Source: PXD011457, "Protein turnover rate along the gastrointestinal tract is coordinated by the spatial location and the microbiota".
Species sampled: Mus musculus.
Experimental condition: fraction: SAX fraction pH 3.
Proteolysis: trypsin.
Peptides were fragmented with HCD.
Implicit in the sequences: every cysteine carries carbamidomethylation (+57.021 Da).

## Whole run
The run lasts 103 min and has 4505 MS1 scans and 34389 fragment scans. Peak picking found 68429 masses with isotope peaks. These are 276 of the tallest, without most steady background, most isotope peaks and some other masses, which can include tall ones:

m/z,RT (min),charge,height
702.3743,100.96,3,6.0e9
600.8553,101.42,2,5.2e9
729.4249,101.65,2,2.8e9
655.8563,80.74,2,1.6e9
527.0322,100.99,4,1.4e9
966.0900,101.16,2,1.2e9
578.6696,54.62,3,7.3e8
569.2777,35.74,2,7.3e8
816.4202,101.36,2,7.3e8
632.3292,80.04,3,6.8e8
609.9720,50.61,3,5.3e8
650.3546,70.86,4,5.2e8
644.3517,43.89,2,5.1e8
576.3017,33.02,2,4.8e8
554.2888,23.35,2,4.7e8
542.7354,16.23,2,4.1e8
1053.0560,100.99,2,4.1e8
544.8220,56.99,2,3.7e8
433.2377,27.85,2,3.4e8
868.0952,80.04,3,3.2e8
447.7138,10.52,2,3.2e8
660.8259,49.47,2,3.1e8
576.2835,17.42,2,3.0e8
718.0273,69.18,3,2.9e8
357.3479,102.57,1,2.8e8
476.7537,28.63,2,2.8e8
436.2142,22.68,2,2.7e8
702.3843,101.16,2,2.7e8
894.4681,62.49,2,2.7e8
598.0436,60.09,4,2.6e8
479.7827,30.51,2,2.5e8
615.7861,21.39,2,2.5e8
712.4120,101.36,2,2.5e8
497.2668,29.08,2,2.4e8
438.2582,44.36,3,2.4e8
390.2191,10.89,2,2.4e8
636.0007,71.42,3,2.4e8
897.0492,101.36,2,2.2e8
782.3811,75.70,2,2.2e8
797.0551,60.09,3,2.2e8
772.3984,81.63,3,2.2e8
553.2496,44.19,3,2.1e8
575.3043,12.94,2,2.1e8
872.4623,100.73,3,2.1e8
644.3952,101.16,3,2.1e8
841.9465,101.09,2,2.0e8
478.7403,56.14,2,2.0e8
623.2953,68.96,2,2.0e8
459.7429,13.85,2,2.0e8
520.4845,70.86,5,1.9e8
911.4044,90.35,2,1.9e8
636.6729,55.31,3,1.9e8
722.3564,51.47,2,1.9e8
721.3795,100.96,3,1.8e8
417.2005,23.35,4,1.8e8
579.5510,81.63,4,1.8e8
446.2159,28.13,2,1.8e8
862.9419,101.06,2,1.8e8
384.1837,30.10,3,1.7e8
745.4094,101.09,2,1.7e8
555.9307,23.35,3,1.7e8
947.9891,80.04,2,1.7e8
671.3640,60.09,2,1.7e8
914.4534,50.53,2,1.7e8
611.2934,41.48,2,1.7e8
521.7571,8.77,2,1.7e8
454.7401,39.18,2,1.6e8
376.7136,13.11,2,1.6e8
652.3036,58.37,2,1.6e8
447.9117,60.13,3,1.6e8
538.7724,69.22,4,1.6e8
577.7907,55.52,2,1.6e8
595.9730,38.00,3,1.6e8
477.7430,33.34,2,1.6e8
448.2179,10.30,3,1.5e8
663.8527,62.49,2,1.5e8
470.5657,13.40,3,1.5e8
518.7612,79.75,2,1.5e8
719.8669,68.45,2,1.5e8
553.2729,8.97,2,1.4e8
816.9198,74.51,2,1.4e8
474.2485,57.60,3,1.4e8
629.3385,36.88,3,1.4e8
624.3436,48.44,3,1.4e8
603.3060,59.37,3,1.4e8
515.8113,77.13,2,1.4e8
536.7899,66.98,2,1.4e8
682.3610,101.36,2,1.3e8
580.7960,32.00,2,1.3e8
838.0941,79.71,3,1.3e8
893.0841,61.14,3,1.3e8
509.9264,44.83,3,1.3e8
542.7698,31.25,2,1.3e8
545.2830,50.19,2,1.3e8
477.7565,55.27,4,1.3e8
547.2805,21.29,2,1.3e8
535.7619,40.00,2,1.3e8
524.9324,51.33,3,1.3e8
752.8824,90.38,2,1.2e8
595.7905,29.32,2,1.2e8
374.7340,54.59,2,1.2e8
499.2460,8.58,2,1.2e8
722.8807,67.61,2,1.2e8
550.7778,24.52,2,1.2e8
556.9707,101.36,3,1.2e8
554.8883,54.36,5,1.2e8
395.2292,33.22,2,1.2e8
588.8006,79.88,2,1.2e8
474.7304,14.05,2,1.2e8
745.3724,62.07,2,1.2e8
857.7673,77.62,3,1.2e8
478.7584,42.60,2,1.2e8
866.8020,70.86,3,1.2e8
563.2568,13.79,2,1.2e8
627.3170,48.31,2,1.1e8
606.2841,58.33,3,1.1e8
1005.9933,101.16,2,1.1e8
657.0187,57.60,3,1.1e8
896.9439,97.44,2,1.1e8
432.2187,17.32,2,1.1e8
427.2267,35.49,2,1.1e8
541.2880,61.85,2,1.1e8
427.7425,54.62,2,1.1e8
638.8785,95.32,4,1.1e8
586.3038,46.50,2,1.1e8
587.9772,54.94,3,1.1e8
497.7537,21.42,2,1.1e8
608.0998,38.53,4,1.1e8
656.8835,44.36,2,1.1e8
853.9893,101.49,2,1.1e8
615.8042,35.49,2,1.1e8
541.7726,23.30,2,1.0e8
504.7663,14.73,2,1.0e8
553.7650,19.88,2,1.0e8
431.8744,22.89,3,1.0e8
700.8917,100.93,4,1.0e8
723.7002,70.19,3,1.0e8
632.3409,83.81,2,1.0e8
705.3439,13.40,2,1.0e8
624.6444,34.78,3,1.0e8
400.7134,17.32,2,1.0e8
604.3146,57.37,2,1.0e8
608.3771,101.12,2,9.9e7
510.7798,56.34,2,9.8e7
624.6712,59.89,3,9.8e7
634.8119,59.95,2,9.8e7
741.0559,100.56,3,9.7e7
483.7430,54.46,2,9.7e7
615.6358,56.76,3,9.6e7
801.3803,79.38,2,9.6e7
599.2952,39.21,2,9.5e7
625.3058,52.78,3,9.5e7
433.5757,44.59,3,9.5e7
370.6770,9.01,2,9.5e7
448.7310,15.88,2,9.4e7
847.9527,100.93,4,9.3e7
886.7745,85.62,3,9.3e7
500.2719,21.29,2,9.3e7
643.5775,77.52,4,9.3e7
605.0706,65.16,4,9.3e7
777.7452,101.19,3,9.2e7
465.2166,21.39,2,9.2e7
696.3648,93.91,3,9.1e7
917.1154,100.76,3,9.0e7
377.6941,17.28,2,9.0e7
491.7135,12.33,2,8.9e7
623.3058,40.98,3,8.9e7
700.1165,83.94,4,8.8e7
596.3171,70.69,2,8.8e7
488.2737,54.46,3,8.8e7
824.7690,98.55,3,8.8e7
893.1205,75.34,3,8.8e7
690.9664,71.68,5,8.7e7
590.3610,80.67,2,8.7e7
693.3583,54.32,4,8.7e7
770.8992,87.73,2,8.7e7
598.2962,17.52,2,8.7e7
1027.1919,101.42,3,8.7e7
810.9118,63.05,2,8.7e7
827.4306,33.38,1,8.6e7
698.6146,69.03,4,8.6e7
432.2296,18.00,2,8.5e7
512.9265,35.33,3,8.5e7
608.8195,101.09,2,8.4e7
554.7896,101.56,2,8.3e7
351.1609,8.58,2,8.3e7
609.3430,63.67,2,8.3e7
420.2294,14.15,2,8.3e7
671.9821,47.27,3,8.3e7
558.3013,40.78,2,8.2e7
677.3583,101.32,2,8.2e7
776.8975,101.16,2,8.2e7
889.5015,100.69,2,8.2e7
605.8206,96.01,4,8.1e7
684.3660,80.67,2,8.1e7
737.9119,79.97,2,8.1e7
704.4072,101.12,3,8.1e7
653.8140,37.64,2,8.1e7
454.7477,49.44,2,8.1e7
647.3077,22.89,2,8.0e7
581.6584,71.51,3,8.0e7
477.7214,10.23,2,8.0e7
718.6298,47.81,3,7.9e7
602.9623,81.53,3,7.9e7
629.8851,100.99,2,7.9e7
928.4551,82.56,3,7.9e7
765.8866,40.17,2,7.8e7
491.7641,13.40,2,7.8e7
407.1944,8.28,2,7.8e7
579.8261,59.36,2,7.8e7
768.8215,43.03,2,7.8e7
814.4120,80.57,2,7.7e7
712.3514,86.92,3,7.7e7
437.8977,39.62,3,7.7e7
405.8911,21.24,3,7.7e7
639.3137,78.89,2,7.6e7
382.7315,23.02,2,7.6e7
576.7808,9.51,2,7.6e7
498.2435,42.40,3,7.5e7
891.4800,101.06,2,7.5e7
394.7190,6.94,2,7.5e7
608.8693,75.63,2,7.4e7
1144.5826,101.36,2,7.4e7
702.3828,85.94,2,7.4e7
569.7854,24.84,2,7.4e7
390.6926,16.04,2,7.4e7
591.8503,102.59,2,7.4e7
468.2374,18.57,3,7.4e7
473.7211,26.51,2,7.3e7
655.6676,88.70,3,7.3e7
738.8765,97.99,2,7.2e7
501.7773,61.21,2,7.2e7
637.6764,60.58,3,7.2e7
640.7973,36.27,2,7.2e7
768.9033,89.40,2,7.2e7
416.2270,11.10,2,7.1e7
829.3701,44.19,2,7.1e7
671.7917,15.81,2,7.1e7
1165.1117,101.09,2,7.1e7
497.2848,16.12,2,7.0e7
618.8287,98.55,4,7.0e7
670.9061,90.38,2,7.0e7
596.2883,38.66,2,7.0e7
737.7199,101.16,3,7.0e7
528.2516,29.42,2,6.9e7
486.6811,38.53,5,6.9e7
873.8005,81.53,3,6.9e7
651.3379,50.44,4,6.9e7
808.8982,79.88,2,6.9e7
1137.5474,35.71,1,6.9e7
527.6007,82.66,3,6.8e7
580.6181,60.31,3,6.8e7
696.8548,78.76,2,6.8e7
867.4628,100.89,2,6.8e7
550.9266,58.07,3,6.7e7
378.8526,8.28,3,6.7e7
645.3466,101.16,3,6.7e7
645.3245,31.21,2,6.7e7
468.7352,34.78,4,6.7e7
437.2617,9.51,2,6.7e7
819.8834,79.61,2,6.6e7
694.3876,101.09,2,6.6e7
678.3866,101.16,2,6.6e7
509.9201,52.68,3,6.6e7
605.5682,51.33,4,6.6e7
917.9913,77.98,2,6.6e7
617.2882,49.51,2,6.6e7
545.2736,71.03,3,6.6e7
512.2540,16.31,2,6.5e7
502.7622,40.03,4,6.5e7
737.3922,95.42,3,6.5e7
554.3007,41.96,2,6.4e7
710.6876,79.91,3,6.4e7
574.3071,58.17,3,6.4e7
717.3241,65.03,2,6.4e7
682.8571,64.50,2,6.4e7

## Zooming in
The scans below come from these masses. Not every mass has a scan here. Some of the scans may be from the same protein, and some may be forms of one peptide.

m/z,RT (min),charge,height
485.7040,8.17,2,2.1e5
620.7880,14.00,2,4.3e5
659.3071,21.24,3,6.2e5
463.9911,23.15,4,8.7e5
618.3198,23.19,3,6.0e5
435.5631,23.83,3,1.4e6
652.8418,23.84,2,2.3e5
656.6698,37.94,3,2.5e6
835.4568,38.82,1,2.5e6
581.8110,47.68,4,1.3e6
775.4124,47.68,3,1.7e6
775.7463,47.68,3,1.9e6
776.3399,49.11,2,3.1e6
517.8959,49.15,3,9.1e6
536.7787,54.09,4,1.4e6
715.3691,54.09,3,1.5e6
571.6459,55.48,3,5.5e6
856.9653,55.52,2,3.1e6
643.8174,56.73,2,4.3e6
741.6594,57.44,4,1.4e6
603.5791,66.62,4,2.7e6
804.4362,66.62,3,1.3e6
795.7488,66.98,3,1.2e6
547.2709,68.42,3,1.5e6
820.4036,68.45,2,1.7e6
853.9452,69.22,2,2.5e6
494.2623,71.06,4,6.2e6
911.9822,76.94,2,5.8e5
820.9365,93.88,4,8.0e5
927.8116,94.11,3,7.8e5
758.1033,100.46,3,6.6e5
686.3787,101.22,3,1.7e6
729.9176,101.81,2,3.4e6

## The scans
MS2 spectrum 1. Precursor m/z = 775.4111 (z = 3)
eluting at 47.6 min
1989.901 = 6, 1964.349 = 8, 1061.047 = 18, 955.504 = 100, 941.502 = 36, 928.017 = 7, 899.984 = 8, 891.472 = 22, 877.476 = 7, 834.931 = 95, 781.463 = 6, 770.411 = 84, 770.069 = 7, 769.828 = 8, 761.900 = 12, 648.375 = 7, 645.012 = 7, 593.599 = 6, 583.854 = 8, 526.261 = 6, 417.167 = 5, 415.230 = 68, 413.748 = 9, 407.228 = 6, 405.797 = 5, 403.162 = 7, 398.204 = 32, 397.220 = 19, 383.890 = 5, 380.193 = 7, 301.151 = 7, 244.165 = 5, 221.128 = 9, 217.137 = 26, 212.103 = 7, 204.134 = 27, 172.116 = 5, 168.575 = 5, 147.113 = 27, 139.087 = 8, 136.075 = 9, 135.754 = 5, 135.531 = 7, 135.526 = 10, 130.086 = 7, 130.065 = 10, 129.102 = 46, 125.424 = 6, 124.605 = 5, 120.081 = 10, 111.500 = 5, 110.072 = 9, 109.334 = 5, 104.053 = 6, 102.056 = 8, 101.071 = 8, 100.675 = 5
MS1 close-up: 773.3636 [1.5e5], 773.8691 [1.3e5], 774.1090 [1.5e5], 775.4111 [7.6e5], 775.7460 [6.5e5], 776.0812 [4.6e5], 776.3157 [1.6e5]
Annotation: 147.113 [y1] | 204.134 [y2] | 415.230 [y4] | 413.748 [b7(2+)] | 583.854 [b10(2+)] | 648.375 [b11(2+)] | 770.411 [b13(2+)] | 834.931 [b14(2+)] | 891.472 [b15(2+)] | 955.504 [b16(2+)] | 1061.047 [b18(2+)] | 129.102 [y1-H2O] | 130.086 [y1-NH3] | 301.151 [y3-NH3] | 397.220 [y4-H2O] | 398.204 [y4-NH3] | 526.261 [y5-NH3] | 761.900 [b13-NH3(2+)] | 212.103 [int(PN)] | 101.071 [immonium Q] | 102.056 [immonium E]
Putative peptide: RLLGTREILNEEDEIQPNGK
Est. probability: 90%
Runners-up: none
Protein: Fatty acid CoA ligase Acsl3 (Acsl3, Q9CZW4)

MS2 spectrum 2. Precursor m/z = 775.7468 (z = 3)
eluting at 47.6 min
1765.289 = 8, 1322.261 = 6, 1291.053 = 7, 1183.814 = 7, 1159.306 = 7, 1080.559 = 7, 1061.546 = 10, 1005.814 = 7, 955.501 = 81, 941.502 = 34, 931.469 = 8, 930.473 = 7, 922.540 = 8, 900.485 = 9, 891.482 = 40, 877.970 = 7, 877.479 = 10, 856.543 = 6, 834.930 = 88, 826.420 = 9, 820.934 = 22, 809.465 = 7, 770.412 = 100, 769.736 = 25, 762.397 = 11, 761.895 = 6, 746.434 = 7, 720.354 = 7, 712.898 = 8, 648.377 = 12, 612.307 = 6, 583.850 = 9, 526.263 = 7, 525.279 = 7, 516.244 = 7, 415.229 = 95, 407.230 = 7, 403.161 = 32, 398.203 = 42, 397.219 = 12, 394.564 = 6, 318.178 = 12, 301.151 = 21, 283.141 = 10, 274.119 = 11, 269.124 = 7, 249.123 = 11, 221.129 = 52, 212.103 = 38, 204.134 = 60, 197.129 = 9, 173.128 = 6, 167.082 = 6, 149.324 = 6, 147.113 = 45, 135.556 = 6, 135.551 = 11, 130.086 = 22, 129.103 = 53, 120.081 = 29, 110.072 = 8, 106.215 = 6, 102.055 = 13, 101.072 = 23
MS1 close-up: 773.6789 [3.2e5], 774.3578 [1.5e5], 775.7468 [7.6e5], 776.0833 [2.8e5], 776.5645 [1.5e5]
Annotation: 147.113 [y1] | 204.134 [y2] | 318.178 [y3] | 415.229 [y4] | 583.850 [b10(2+)] | 648.377 [b11(2+)] | 712.898 [b12(2+)] | 770.412 [b13(2+)] | 834.930 [b14(2+)] | 891.482 [b15(2+)] | 955.501 [b16(2+)] | 129.103 [y1-H2O] | 130.086 [y1-NH3] | 301.151 [y3-NH3] | 397.219 [y4-H2O] | 398.203 [y4-NH3] | 526.263 [y5-NH3] | 809.465 [b7-NH3] | 922.540 [b8-NH3] | 761.895 [b13-NH3(2+)] | 826.420 [b14-NH3(2+)] | 1080.559 [b19-H2O(2+)] | 769.736 [precursor-NH3(3+)] | 212.103 [int(PN)] | 269.124 [int(PNG)] | 101.072 [immonium Q] | 102.055 [immonium E] | 762.397 [b13-NH3(2+) iso1]
Putative peptide: RLLGTREILNEEDEIQPNGK selected as M+1
Est. probability: 99%
Runners-up: none
Protein: Fatty acid CoA ligase Acsl3 (Acsl3, Q9CZW4)

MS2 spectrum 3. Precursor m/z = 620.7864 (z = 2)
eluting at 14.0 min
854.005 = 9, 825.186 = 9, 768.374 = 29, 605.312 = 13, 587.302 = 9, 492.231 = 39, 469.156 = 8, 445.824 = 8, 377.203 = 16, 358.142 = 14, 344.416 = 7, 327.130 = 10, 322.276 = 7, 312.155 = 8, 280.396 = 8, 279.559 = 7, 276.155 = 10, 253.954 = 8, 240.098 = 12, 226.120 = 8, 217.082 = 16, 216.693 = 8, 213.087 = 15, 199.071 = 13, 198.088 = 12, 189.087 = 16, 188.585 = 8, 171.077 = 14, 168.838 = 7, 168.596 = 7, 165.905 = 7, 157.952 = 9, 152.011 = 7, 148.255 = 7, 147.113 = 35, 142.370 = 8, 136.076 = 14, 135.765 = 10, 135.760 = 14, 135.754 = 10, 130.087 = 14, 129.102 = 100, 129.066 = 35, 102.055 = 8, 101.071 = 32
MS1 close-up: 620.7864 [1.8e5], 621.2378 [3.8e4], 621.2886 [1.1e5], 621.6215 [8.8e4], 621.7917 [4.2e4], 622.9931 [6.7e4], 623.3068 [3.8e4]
Annotation: 147.113 [y1] | 276.155 [y2] | 377.203 [y3] | 492.231 [y4] | 605.312 [y5] | 768.374 [y6] | 129.066 [b2] | 129.102 [y1-H2O] | 130.087 [y1-NH3] | 587.302 [y5-H2O] | 198.088 [b3-H2O] | 327.130 [b4-H2O] | 101.071 [a2] | 189.087 [int(SE-CO)] | 199.071 [int(SE-H2O)] | 217.082 [int(SE)] | 102.055 [immonium E] | 136.076 [immonium Y]
Putative peptide: GASEQYIDTEK
Est. probability: 99%
Runners-up: none
Protein: Intersectin-2 (Itsn2, Q9Z0R6)

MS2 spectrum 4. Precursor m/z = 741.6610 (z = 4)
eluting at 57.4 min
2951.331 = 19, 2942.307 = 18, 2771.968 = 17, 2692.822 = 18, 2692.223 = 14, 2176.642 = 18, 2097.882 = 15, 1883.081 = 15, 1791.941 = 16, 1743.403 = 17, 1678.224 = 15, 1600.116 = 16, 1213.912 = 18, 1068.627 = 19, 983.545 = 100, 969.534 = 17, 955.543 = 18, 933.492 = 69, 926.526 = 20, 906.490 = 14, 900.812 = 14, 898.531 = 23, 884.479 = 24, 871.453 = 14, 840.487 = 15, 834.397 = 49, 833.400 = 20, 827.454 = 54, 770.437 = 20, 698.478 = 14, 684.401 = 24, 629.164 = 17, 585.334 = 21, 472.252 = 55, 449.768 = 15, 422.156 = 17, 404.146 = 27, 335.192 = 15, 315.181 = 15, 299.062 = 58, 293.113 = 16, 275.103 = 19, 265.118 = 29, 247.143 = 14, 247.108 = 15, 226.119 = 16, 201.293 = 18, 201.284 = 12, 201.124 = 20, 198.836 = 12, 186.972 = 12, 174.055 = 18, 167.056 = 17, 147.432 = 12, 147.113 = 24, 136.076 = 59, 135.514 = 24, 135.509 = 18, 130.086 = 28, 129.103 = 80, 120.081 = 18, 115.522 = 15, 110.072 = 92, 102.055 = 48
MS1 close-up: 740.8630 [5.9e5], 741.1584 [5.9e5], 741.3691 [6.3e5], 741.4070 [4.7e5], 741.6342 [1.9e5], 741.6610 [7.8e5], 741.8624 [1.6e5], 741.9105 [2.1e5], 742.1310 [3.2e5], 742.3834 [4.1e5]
Annotation: 147.113 [y1] | 335.192 [y3] | 472.252 [y4] | 585.334 [y5] | 684.401 [y6] | 840.487 [y8] | 969.534 [y9] | 933.492 [y18(2+)] | 770.437 [b6] | 827.454 [b7] | 926.526 [b8] | 983.545 [b9] | 884.479 [b17(2+)] | 129.103 [y1-H2O] | 130.086 [y1-NH3] | 898.531 [a8] | 955.543 [a9] | 102.055 [immonium E] | 110.072 [immonium H]
Putative peptide: LNCRILGVGISTGGRVNPQEGVVLHSTK selected as M+2
Est. probability: 90%
Runners-up: none
Protein: Bifunctional UDP-N-acetylglucosamine 2-epimerase/N-acetylmannosamine kinase (Gne, Q91WG8)

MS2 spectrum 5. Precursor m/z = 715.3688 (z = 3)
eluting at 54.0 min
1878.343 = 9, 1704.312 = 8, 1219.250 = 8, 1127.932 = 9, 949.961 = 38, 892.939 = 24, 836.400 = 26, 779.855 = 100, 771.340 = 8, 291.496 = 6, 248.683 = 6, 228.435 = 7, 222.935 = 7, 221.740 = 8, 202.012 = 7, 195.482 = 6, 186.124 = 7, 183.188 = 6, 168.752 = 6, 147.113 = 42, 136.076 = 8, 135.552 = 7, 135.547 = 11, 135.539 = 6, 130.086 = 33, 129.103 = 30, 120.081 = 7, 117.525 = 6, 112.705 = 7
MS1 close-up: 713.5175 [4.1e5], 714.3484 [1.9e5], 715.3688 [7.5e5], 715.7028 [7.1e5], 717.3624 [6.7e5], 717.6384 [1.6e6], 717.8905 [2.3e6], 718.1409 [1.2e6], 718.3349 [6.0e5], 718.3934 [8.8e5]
Annotation: 147.113 [y1] | 779.855 [b12(2+)] | 836.400 [b13(2+)] | 892.939 [b14(2+)] | 949.961 [b15(2+)] | 129.103 [y1-H2O] | 130.086 [y1-NH3] | 771.340 [b12-NH3(2+)] | 136.076 [immonium Y]
Putative peptide: EEMARHLREYQDLLNVK
Est. probability: 90%
Runners-up: none
Protein: Vimentin (Vim, P20152)

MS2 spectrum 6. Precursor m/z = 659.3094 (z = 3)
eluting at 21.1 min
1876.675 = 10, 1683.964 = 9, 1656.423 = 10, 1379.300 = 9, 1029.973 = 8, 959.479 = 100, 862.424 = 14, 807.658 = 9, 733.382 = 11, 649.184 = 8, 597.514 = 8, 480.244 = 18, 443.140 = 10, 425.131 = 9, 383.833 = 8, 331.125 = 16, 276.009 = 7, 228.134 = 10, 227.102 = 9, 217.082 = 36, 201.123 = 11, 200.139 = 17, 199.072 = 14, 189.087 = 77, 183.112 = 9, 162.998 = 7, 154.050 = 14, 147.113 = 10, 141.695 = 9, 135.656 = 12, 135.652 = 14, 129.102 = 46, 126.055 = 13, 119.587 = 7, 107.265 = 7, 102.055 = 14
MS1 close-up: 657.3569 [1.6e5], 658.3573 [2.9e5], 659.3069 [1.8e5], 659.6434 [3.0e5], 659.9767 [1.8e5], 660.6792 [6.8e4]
Annotation: 147.113 [y1] | 733.382 [y7] | 862.424 [y8] | 959.479 [y9] | 480.244 [y9(2+)] | 217.082 [b2] | 331.125 [b3] | 129.102 [y1-H2O] | 199.072 [b2-H2O] | 189.087 [a2] | 200.139 [int(NL-CO)] | 227.102 [int(PE)] | 228.134 [int(NL)] | 102.055 [immonium E]
Putative peptide: SENLEDDTLPEGKQESGK
Est. probability: 90%
Runners-up: none
Protein: Zinc finger protein 638 (Znf638, Q61464)

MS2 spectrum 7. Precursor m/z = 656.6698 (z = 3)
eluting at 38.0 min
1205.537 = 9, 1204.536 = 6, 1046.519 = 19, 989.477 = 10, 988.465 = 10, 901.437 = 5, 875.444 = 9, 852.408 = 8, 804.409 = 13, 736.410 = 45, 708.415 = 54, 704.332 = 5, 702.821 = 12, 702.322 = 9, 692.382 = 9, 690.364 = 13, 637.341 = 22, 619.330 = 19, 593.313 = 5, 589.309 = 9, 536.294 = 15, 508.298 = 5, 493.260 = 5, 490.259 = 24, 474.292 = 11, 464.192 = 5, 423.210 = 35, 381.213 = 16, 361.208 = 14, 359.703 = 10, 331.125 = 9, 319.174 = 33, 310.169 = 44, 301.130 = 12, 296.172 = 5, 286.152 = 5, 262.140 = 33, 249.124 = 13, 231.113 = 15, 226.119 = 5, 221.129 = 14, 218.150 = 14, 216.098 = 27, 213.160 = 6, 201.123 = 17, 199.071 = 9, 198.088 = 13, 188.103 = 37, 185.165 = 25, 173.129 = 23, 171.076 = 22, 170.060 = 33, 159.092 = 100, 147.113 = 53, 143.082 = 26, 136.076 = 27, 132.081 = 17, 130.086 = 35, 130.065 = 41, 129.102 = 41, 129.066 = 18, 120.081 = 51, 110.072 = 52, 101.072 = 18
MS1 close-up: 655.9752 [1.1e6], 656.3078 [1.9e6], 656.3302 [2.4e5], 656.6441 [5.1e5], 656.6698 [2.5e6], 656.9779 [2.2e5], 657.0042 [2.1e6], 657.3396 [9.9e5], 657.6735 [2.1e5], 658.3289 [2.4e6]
Annotation: 147.113 [y1] | 262.140 [y2] | 361.208 [y3] | 474.292 [y4] | 690.364 [y6] | 804.409 [y7] | 875.444 [y8] | 1046.519 [y10] | 286.152 [b2] | 423.210 [b3] | 536.294 [b4] | 637.341 [b5] | 319.174 [b5(2+)] | 736.410 [b6] | 490.259 [b8(2+)] | 129.102 [y1-H2O] | 130.086 [y1-NH3] | 619.330 [b5-H2O] | 310.169 [b5-H2O(2+)] | 359.703 [b6-H2O(2+)] | 508.298 [a4] | 708.415 [a6] | 173.129 [int(TV-CO)] | 185.165 [int(IV-CO)] | 201.123 [int(TV)] | 213.160 [int(IV)] | 331.125 [int(NSE)] | 110.072 [immonium H] | 159.092 [immonium W]
Putative peptide: REHLTVWGNANSEIVDK
Est. probability: 99%
Runners-up: none
Protein: Lysophospholipase D GDPD1 (Gdpd1, Q9CRY7)

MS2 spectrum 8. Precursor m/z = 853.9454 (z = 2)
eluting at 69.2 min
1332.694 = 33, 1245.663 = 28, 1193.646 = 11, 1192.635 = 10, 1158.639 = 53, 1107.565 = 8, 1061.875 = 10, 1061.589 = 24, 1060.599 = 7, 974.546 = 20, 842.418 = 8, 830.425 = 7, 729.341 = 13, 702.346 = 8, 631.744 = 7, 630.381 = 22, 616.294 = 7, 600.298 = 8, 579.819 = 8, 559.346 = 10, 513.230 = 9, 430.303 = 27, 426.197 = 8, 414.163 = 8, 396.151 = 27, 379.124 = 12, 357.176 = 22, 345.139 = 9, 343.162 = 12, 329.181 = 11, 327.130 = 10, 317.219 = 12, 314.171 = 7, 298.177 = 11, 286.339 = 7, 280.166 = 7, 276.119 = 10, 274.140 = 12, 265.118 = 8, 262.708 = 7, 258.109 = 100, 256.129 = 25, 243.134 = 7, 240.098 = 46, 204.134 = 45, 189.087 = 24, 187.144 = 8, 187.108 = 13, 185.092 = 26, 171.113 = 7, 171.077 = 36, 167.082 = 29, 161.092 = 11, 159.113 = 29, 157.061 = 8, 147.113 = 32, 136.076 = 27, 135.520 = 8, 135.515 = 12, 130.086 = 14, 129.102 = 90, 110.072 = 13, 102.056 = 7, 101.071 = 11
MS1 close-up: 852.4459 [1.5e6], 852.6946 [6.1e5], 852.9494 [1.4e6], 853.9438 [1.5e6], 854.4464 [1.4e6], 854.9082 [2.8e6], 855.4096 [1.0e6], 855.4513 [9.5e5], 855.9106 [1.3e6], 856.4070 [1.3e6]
Annotation: 147.113 [y1] | 204.134 [y2] | 317.219 [y3] | 430.303 [y4] | 559.346 [y5] | 630.381 [y6] | 974.546 [y10] | 1061.589 [y11] | 1158.639 [y12] | 579.819 [y12(2+)] | 1245.663 [y13] | 1332.694 [y14] | 189.087 [b2] | 276.119 [b3] | 129.102 [y1-H2O] | 130.086 [y1-NH3] | 187.108 [y2-NH3] | 171.077 [b2-H2O] | 258.109 [b3-H2O] | 357.176 [b4-H2O] | 161.092 [a2] | 167.082 [int(SP-H2O)] | 171.113 [int(LG)] | 185.092 [int(SP)] | 243.134 [int(EL)] | 256.129 [int(SSV-H2O)] | 274.140 [int(SSV)] | 314.171 [int(LAE)] | 329.181 [int(GSLA)] | 102.056 [immonium E]
Putative peptide: TSSVSSPSSGSLAELLGK
Est. probability: 99%
Runners-up: none
Protein: FAST kinase domain-containing protein 4 (Tbrg4, Q91YM4)

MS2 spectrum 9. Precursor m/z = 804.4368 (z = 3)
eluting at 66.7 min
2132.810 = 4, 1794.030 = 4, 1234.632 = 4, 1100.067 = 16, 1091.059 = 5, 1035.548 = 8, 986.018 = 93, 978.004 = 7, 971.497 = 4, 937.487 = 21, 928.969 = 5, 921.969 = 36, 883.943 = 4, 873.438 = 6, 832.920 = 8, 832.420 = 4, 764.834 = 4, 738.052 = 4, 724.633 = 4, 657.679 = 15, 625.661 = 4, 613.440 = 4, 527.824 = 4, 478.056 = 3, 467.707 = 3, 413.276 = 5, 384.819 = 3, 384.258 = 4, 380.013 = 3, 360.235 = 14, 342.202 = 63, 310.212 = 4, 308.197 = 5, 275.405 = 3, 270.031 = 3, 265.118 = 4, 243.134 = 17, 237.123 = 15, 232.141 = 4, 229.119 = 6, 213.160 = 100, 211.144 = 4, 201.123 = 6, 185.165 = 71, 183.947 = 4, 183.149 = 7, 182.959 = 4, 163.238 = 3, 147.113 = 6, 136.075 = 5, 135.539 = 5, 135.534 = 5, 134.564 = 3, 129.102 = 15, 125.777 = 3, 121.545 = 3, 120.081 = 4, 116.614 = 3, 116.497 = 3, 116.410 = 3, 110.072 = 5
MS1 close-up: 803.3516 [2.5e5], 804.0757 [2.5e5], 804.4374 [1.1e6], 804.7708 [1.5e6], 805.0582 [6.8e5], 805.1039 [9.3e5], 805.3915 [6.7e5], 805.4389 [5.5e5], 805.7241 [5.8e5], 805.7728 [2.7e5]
Annotation: 147.113 [y1] | 360.235 [y3] | 832.420 [y13(2+)] | 937.487 [y15(2+)] | 986.018 [y16(2+)] | 1035.548 [y17(2+)] | 1100.067 [y18(2+)] | 213.160 [b2] | 342.202 [b3] | 129.102 [y1-H2O] | 928.969 [y15-NH3(2+)] | 1091.059 [y18-H2O(2+)] | 185.165 [a2] | 183.149 [int(PI-CO)] | 201.123 [int(EV-CO)] | 211.144 [int(PI)] | 229.119 [int(EV)] | 243.134 [int(LE)] | 308.197 [int(PPI)] | 310.212 [int(PIV)] | 136.075 [immonium Y]
Putative peptide: VLEVPPIVYLRQEQEEEGRK
Est. probability: 90%
Runners-up: none
Protein: Cytosolic acyl coenzyme A thioester hydrolase (Acot7, Q91V12)

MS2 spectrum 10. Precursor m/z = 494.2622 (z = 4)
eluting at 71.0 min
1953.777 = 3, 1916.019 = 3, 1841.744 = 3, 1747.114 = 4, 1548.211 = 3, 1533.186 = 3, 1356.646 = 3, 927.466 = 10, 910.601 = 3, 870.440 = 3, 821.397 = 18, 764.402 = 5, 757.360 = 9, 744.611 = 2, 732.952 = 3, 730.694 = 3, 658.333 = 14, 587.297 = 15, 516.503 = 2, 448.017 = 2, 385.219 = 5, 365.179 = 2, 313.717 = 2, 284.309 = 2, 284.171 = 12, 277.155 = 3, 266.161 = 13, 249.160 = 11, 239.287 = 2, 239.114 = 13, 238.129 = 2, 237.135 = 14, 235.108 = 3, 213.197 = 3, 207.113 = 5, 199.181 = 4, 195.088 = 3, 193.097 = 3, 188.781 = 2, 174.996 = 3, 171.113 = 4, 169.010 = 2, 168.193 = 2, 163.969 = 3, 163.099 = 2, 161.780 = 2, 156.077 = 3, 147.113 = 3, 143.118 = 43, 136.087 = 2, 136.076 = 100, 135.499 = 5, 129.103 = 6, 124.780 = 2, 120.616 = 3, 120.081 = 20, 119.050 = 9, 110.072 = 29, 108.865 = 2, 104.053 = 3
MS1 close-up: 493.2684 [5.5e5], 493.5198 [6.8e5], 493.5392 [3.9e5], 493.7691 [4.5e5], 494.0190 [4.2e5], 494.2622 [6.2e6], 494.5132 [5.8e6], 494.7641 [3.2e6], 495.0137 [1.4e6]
Annotation: 147.113 [y1] | 284.171 [y2] | 385.219 [y3] | 587.297 [y5] | 658.333 [y6] | 821.397 [y7] | 171.113 [b2] | 764.402 [b8] | 927.466 [b9] | 129.103 [y1-H2O] | 266.161 [y2-H2O] | 143.118 [a2] | 207.113 [int(YA-CO)] | 235.108 [int(YA)] | 237.135 [int(VH)] | 239.114 [int(HT)] | 249.160 [int(YL-CO)] | 277.155 [int(YL)] | 104.053 [immonium M] | 110.072 [immonium H] | 136.076 [immonium Y]
Putative peptide: GLVHTQAGYLLYAAMTHK
Est. probability: 99%
Runners-up: none
Protein: Acetyl-coenzyme A synthetase 2-like, mitochondrial (Acss1, Q99NB1)

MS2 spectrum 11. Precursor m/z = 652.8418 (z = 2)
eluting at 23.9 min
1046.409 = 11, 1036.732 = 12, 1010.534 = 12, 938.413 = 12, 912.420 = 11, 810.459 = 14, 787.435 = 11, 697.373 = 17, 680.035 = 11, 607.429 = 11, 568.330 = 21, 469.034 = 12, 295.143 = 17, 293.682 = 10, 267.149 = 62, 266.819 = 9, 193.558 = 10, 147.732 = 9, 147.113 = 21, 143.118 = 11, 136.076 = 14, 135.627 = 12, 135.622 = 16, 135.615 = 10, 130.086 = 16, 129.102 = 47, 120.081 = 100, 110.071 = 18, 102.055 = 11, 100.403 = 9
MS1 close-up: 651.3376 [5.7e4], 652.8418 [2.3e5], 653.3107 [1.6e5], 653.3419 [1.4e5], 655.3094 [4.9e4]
Annotation: 147.113 [y1] | 568.330 [y4] | 697.373 [y5] | 810.459 [y6] | 1010.534 [y8] | 295.143 [b2] | 129.102 [y1-H2O] | 130.086 [y1-NH3] | 267.149 [a2] | 102.055 [immonium E] | 110.071 [immonium H] | 120.081 [immonium F]
Putative peptide: FFEALEQRHK
Est. probability: 99%
Runners-up: none
Protein: Rho guanine nucleotide exchange factor 16 (Arhgef16, Q3U5C8)

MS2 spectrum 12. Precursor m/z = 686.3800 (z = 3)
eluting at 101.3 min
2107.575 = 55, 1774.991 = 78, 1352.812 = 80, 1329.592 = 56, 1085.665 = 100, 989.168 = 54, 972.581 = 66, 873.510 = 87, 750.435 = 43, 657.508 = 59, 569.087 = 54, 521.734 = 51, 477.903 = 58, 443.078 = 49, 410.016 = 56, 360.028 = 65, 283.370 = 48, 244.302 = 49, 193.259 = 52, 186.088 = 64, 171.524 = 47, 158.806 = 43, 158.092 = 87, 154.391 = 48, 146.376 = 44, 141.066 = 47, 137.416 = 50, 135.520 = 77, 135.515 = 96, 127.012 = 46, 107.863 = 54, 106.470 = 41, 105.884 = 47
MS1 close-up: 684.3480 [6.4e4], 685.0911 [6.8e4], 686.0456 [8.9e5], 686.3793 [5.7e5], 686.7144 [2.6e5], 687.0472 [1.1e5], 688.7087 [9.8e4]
Annotation: 873.510 [y8] | 972.581 [y9] | 1085.665 [y10] | 1352.812 [y13] | 186.088 [b2] | 158.092 [a2]
Putative peptide: NAGTCLSPAVIVGLLREASK selected as M+1
Est. probability: 90%
Runners-up: none
Protein: D-3-phosphoglycerate dehydrogenase (Phgdh, Q61753)

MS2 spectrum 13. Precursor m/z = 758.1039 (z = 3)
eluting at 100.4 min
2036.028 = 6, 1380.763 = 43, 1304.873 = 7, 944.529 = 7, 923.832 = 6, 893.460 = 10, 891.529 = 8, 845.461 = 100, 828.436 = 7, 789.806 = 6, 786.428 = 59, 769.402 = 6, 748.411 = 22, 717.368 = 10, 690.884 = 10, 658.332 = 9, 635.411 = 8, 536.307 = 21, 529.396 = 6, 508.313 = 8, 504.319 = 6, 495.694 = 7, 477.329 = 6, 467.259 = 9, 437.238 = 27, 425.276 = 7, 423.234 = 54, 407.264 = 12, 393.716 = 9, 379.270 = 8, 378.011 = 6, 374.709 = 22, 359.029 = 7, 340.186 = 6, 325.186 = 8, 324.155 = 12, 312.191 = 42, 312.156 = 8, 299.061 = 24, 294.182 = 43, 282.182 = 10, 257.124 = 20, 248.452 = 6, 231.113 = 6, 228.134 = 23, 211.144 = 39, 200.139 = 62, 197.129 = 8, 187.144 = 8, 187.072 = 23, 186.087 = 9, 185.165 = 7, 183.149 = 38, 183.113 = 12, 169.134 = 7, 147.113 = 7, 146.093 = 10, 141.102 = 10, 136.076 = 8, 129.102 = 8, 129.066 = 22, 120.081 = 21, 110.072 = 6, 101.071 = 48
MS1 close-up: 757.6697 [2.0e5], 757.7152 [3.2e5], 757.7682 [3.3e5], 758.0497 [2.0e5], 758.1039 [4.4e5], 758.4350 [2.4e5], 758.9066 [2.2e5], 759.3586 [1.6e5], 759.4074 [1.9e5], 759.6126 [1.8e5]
Annotation: 147.113 [y1] | 748.411 [y7] | 374.709 [y7(2+)] | 845.461 [y8] | 423.234 [y8(2+)] | 944.529 [y9] | 1380.763 [y13] | 690.884 [y13(2+)] | 129.066 [b2] | 257.124 [b3] | 467.259 [b5] | 891.529 [b9] | 129.102 [y1-H2O] | 828.436 [y8-NH3] | 101.071 [a2] | 294.182 [int(VPP)] | 312.191 [int(PLT)] | 324.155 [int(PPE)] | 340.186 [int(PEL)] | 407.264 [int(LVPP)] | 425.276 [int(LPLT)] | 437.238 [int(LPPE)] | 536.307 [int(PPELV)] | 635.411 [int(PLPLTL)] | 120.081 [immonium F]
Putative peptide: AGQPLPLTLPPELVPPSFRGGK selected as M+1
Est. probability: 90%
Runners-up: none
Protein: Intersectin-2 (Itsn2, Q9Z0R6)

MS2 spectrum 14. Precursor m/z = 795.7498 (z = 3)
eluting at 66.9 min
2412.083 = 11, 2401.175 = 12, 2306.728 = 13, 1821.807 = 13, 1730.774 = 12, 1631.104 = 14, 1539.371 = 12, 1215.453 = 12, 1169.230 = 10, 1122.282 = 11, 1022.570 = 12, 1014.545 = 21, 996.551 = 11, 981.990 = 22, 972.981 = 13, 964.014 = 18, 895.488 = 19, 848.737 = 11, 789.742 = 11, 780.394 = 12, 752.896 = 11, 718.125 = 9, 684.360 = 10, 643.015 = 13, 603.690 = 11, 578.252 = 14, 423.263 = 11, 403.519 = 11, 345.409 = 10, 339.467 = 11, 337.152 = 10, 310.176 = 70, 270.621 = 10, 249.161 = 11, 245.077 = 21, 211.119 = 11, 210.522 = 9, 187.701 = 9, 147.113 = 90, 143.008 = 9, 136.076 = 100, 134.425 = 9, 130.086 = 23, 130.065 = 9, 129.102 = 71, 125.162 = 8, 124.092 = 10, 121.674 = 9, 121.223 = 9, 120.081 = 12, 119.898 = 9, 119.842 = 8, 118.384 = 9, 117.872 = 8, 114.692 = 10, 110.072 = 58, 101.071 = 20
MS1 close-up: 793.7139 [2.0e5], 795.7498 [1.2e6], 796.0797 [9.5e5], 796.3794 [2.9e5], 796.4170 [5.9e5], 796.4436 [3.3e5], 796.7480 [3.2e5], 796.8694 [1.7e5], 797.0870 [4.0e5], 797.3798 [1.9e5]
Annotation: 147.113 [y1] | 310.176 [y2] | 423.263 [y3] | 895.488 [y16(2+)] | 964.014 [y17(2+)] | 1014.545 [y18(2+)] | 245.077 [b2] | 780.394 [b14(2+)] | 981.990 [b18(2+)] | 129.102 [y1-H2O] | 130.086 [y1-NH3] | 578.252 [b5-H2O] | 972.981 [b18-H2O(2+)] | 789.742 [precursor-H2O(3+)] | 101.071 [immonium Q] | 110.072 [immonium H] | 120.081 [immonium F] | 136.076 [immonium Y]
Putative peptide: EDITHSAQHALRLSAFGQIYK
Est. probability: 90%
Runners-up: none
Protein: Spermatid perinuclear RNA-binding protein (Strbp, Q91WM1)

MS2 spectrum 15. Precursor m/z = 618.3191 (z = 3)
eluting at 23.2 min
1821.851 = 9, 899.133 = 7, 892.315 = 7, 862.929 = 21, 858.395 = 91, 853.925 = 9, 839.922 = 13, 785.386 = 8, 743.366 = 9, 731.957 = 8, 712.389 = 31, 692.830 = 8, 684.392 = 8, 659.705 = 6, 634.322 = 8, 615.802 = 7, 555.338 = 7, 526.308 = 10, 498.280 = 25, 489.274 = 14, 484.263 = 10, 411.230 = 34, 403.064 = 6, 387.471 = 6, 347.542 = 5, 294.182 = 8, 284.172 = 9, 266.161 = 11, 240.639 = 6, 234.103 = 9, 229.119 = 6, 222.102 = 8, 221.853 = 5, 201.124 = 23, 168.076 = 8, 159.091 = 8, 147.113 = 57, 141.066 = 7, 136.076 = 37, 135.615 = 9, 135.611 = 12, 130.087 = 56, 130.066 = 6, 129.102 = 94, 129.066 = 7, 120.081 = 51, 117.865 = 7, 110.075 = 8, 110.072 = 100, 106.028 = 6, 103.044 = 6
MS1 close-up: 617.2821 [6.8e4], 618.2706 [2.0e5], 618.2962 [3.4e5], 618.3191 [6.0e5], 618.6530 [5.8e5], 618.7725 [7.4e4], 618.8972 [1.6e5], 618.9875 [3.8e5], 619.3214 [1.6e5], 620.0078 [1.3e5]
Annotation: 147.113 [y1] | 284.172 [y2] | 498.280 [y8(2+)] | 229.119 [b2] | 743.366 [b6] | 858.395 [b7] | 785.386 [b13(2+)] | 853.925 [b14(2+)] | 129.102 [y1-H2O] | 130.087 [y1-NH3] | 266.161 [y2-H2O] | 201.124 [a2] | 110.072 [immonium H] | 159.091 [immonium W]
Putative peptide: DLQTREDIRNAAWHK
Est. probability: 90%
Runners-up: none
Protein: Protein NipSnap homolog 2 (Nipsnap2, O55126)

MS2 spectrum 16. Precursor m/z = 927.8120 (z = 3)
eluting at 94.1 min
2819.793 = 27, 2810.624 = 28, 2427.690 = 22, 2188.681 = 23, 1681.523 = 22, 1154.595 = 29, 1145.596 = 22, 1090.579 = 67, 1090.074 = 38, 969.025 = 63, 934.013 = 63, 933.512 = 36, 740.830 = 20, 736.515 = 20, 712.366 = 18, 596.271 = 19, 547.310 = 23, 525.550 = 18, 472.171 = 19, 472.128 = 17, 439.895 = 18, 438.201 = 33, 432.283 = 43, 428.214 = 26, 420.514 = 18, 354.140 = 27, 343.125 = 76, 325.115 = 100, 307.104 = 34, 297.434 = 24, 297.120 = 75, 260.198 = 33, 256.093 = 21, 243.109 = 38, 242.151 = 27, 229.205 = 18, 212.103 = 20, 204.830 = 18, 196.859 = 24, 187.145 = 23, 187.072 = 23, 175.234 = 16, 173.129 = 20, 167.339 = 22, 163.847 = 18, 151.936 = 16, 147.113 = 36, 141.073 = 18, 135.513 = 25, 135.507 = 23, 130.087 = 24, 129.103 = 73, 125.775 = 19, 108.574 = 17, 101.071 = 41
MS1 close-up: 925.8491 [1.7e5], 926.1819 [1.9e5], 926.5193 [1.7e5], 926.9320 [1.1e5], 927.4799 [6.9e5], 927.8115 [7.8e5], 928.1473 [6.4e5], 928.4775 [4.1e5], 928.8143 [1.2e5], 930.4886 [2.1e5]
Annotation: 147.113 [y1] | 260.198 [y2] | 432.283 [y4] | 547.310 [y5] | 933.512 [y16(2+)] | 969.025 [y17(2+)] | 1090.074 [y19(2+)] | 187.072 [b2] | 129.103 [y1-H2O] | 130.087 [y1-NH3] | 1145.596 [y20-NH3(2+)] | 256.093 [b3-H2O] | 343.125 [b4-H2O] | 101.071 [immonium Q] | 934.013 [y16(2+) iso1] | 1090.579 [y19(2+) iso1]
Putative peptide: EGSSLQNQALQTLQERLHEADATLK selected as M+1
Est. probability: 85%
Runners-up: none
Protein: Golgin subfamily A member 5 (Golga5, Q9QYE6)

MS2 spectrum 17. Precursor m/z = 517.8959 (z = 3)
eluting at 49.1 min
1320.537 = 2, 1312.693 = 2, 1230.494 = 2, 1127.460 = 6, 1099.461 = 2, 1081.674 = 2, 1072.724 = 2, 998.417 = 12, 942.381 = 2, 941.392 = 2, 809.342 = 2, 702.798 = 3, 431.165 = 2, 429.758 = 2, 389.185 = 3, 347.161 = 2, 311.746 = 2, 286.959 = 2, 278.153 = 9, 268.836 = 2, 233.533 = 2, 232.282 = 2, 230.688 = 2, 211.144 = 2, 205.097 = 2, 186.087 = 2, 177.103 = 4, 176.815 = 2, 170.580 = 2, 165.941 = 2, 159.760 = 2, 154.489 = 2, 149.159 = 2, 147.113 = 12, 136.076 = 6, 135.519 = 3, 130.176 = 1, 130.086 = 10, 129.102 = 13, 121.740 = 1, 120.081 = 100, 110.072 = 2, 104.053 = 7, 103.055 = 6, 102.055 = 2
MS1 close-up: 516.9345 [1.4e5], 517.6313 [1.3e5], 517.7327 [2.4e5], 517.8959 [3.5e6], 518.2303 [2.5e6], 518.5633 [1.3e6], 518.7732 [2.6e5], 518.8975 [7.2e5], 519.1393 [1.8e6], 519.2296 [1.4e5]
Annotation: 147.113 [y1] | 278.153 [y2] | 702.798 [y12(2+)] | 205.097 [b2] | 129.102 [y1-H2O] | 130.086 [y1-NH3] | 389.185 [y3-H2O] | 941.392 [b8-H2O] | 942.381 [b8-NH3] | 1127.460 [b10-H2O] | 177.103 [a2] | 186.087 [int(GGA)] | 102.055 [immonium E] | 104.053 [immonium M] | 120.081 [immonium F] | 136.076 [immonium Y]
Putative peptide: FGGAFCRYADEMK
Est. probability: 90%
Runners-up: none
Protein: Transcriptional regulator protein Pur-beta (Purb, O35295)

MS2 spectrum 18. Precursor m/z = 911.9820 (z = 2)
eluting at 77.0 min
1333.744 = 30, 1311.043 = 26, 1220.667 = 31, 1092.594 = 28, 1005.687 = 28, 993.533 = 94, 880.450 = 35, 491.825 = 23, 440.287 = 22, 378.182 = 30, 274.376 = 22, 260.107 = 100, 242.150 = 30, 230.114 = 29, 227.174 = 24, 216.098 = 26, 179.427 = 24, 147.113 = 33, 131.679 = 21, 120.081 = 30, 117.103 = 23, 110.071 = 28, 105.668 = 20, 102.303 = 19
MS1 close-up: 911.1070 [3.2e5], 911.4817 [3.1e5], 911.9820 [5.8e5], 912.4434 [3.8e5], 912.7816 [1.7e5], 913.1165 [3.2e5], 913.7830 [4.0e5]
Annotation: 147.113 [y1] | 880.450 [y7] | 993.533 [y8] | 1092.594 [y9] | 1220.667 [y10] | 1333.744 [y11] | 260.107 [b2] | 230.114 [int(TQ)] | 242.150 [int(QL)] | 120.081 [immonium F]
Putative peptide: VCTQLQVLTEAFREK selected as M+1
Est. probability: 99%
Runners-up: none
Protein: Peflin (Pef1, Q8BFY6)

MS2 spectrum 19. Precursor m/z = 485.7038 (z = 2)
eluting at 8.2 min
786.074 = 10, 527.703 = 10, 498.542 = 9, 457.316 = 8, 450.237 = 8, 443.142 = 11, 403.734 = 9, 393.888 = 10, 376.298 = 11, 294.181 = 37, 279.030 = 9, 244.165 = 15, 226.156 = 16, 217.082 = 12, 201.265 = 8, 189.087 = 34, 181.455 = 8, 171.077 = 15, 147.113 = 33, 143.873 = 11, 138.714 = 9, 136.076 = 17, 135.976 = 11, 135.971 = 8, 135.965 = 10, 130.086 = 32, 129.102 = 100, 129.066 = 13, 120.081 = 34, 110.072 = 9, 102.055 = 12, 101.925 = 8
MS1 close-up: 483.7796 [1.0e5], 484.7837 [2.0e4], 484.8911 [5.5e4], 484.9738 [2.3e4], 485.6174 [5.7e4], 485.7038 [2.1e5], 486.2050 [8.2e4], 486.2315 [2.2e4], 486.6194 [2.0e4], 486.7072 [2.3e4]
Annotation: 147.113 [y1] | 294.181 [y2] | 217.082 [b2] | 129.102 [y1-H2O] | 130.086 [y1-NH3] | 443.142 [b4-H2O] | 189.087 [a2] | 102.055 [immonium E] | 120.081 [immonium F]
Putative peptide: TDEDTDFK
Est. probability: 90%
Runners-up: none
Protein: Intersectin-2 (Itsn2, Q9Z0R6)

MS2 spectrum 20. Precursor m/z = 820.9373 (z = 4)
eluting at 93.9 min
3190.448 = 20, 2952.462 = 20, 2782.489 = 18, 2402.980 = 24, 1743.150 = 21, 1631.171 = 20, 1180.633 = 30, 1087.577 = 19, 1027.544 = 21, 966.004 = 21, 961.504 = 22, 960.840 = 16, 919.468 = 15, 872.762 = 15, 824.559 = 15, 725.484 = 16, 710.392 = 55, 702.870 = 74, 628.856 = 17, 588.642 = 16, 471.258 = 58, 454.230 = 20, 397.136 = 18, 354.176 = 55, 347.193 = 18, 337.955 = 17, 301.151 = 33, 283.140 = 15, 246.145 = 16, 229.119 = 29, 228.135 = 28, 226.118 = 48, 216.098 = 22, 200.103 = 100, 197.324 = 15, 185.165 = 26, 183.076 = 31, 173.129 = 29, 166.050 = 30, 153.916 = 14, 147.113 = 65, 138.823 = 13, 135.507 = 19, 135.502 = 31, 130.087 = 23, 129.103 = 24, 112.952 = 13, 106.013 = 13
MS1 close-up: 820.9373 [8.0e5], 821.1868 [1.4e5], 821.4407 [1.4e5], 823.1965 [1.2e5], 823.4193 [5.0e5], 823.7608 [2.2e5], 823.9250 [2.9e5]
Annotation: 147.113 [y1] | 347.193 [y3] | 919.468 [y8] | 702.870 [y12(2+)] | 966.004 [y17(2+)] | 960.840 [y25(3+)] | 1027.544 [y27(3+)] | 200.103 [b2] | 301.151 [b3] | 129.103 [y1-H2O] | 130.087 [y1-NH3] | 183.076 [b2-NH3] | 283.140 [b3-H2O] | 710.392 [b7-H2O]
Putative peptide: AQTVSQINHKLEAQLVDLRSELTETQAEK selected as M+1
Est. probability: 90%
Runners-up: none
Protein: Golgi-associated PDZ and coiled-coil motif-containing protein (Gopc, Q8BH60)

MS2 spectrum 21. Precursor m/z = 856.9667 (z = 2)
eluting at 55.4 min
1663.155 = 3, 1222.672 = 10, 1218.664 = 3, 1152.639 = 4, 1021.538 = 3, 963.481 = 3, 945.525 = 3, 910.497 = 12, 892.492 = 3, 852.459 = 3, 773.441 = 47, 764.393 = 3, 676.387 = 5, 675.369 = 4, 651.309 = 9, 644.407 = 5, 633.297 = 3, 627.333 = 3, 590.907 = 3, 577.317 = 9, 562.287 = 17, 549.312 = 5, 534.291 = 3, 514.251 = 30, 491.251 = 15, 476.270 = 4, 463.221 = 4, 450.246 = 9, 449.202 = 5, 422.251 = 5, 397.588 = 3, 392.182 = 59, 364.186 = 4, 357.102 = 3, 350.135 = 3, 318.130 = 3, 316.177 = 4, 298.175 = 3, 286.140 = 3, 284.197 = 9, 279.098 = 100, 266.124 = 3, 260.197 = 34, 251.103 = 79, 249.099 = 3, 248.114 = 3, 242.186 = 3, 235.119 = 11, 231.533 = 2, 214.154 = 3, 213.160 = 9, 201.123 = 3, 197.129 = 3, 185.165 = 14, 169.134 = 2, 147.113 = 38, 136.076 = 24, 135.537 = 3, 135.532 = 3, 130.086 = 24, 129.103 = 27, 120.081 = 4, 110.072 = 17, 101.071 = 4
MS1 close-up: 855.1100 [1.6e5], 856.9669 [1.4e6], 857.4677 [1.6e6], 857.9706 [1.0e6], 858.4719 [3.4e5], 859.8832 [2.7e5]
Annotation: 147.113 [y1] | 260.197 [y2] | 476.270 [y4] | 577.317 [y5] | 676.387 [y6] | 773.441 [y7] | 910.497 [y8] | 1222.672 [y11] | 279.098 [b2] | 392.182 [b3] | 491.251 [b4] | 562.287 [b5] | 675.369 [b6] | 129.103 [y1-H2O] | 130.086 [y1-NH3] | 242.186 [y2-H2O] | 892.492 [y8-H2O] | 1021.538 [y9-NH3] | 251.103 [a2] | 364.186 [a3] | 534.291 [a5] | 169.134 [int(PV-CO)] | 185.165 [int(IV-CO)] | 197.129 [int(PV)] | 201.123 [int(VT)] | 213.160 [int(IV)] | 235.119 [int(HP)] | 266.124 [int(QH)] | 284.197 [int(IVA)] | 298.175 [int(PVT)] | 318.130 [int(TTD)] | 450.246 [int(ALQH)] | 514.251 [int(PVTTD)] | 627.333 [int(PVTTDI)] | 101.071 [immonium Q] | 110.072 [immonium H] | 136.076 [immonium Y]
Putative peptide: DYIVALQHPVTTDIK
Est. probability: 99%
Runners-up: none
Protein: Bifunctional UDP-N-acetylglucosamine 2-epimerase/N-acetylmannosamine kinase (Gne, Q91WG8)

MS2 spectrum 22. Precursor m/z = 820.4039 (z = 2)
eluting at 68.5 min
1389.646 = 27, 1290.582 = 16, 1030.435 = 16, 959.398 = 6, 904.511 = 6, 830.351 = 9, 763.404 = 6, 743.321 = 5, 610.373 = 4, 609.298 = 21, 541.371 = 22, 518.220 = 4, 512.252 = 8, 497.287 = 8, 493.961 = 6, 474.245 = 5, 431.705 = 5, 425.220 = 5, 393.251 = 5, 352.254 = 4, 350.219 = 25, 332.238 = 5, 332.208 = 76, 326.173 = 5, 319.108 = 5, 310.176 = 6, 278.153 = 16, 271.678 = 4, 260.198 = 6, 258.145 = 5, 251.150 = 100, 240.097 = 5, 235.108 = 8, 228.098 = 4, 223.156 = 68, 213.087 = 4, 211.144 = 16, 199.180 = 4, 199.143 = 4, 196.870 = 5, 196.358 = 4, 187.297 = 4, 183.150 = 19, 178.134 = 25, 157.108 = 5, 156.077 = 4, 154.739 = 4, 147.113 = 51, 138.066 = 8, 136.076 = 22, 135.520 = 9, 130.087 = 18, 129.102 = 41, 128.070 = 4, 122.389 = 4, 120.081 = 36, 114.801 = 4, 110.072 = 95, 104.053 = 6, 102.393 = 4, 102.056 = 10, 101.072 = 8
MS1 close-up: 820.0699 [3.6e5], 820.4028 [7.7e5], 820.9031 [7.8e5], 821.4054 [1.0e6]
Annotation: 147.113 [y1] | 278.153 [y2] | 425.220 [y3] | 512.252 [y4] | 743.321 [y6] | 830.351 [y7] | 959.398 [y8] | 1030.435 [y9] | 1290.582 [y11] | 1389.646 [y12] | 251.150 [b2] | 350.219 [b3] | 497.287 [b4] | 610.373 [b5] | 129.102 [y1-H2O] | 130.087 [y1-NH3] | 332.208 [b3-H2O] | 223.156 [a2] | 235.108 [int(SF)] | 319.108 [int(SCA)] | 102.056 [immonium E] | 104.053 [immonium M] | 110.072 [immonium H] | 120.081 [immonium F]
Putative peptide: HLVFLAESCASFMK
Est. probability: 99%
Runners-up: none
Protein: FAST kinase domain-containing protein 4 (Tbrg4, Q91YM4)

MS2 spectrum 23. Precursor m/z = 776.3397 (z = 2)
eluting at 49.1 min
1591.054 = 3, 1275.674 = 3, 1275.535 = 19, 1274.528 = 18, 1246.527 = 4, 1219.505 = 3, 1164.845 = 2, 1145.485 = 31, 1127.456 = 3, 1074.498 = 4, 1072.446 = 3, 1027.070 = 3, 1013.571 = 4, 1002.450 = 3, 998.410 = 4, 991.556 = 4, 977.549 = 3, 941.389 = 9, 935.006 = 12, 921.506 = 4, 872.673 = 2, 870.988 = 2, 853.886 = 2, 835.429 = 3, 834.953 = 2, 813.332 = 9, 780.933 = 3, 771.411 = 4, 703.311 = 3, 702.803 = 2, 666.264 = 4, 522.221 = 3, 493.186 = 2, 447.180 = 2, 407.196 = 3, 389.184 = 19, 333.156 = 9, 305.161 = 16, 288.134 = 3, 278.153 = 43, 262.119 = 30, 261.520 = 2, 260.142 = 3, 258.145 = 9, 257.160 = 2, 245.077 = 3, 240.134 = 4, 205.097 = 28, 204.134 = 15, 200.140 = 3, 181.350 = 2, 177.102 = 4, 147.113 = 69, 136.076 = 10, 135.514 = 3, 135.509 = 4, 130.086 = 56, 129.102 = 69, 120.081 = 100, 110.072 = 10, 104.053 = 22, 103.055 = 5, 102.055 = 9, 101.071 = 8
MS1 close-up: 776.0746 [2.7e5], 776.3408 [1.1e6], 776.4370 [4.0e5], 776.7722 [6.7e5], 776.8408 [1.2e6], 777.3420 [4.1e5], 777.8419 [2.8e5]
Same neutral mass as scan 17, in a different charge state and at about the same time. The peaks in common include that scan's b2, y1, y2 and y12(2+).
Annotation: 147.113 [y1] | 278.153 [y2] | 407.196 [y3] | 522.221 [y4] | 1072.446 [y8] | 702.803 [y12(2+)] | 205.097 [b2] | 262.119 [b3] | 333.156 [b4] | 1145.485 [b10] | 1274.528 [b11] | 129.102 [y1-H2O] | 130.086 [y1-NH3] | 260.142 [y2-H2O] | 389.184 [y3-H2O] | 177.102 [a2] | 305.161 [a4] | 1246.527 [a11] | 245.077 [int(DE)] | 102.055 [immonium E] | 104.053 [immonium M] | 120.081 [immonium F] | 136.076 [immonium Y] | 703.311 [y12(2+) iso1] | 1275.535 [b11 iso1]
Putative peptide: FGGAFCRYADEMK
Est. probability: 99%
Runners-up: none
Protein: Transcriptional regulator protein Pur-beta (Purb, O35295)

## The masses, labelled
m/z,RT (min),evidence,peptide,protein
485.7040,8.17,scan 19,TDEDTDFK,Itsn2
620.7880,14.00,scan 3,GASEQYIDTEK,Itsn2
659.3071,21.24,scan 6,SENLEDDTLPEGKQESGK,Znf638
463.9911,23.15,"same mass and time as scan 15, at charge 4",DLQTREDIRNAAWHK,Nipsnap2
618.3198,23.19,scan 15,DLQTREDIRNAAWHK,Nipsnap2
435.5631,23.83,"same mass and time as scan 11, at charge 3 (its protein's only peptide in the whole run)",FFEALEQRHK,Arhgef16 (rests on one peptide)
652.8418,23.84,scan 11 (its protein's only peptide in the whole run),FFEALEQRHK,Arhgef16 (rests on one peptide)
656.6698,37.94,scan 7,REHLTVWGNANSEIVDK,Gdpd1
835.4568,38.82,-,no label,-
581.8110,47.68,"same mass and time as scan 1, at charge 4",RLLGTREILNEEDEIQPNGK,Acsl3
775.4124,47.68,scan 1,RLLGTREILNEEDEIQPNGK,Acsl3
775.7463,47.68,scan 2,RLLGTREILNEEDEIQPNGK selected as M+1,Acsl3
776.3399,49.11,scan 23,FGGAFCRYADEMK,Purb
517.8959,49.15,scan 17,FGGAFCRYADEMK,Purb
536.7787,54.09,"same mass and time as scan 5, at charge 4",EEMARHLREYQDLLNVK,Vim
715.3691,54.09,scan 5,EEMARHLREYQDLLNVK,Vim
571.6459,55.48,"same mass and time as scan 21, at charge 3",DYIVALQHPVTTDIK,Gne
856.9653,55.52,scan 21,DYIVALQHPVTTDIK,Gne
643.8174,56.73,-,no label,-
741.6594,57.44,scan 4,LNCRILGVGISTGGRVNPQEGVVLHSTK selected as M+2,Gne
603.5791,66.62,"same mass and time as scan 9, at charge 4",VLEVPPIVYLRQEQEEEGRK,Acot7
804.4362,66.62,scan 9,VLEVPPIVYLRQEQEEEGRK,Acot7
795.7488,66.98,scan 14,EDITHSAQHALRLSAFGQIYK,Strbp
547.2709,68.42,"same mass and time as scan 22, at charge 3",HLVFLAESCASFMK,Tbrg4
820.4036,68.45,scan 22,HLVFLAESCASFMK,Tbrg4
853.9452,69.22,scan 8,TSSVSSPSSGSLAELLGK,Tbrg4
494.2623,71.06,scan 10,GLVHTQAGYLLYAAMTHK,Acss1
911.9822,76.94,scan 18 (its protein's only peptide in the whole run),VCTQLQVLTEAFREK selected as M+1,Pef1 (rests on one peptide)
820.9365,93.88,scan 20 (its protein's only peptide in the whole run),AQTVSQINHKLEAQLVDLRSELTETQAEK selected as M+1,Gopc (rests on one peptide)
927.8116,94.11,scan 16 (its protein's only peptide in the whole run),EGSSLQNQALQTLQERLHEADATLK selected as M+1,Golga5 (rests on one peptide)
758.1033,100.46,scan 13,AGQPLPLTLPPELVPPSFRGGK selected as M+1,Itsn2
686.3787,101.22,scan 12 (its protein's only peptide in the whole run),NAGTCLSPAVIVGLLREASK selected as M+1,Phgdh (rests on one peptide)
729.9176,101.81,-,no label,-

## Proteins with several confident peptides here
- Scans 3, 13 and 19: 3 peptides of Intersectin-2 (Itsn2, Q9Z0R6). These scans cover residues 315-336, 1281-1288 and 1503-1513 of its 1659 residues.
- Scans 4 and 21: 2 peptides of Bifunctional UDP-N-acetylglucosamine 2-epimerase/N-acetylmannosamine kinase (Gne, Q91WG8). These scans cover residues 213-227 and 463-490 of its 722 residues.
- Scans 8 and 22: 2 peptides of FAST kinase domain-containing protein 4 (Tbrg4, Q91YM4). These scans cover residues 40-57 and 181-194 of its 630 residues.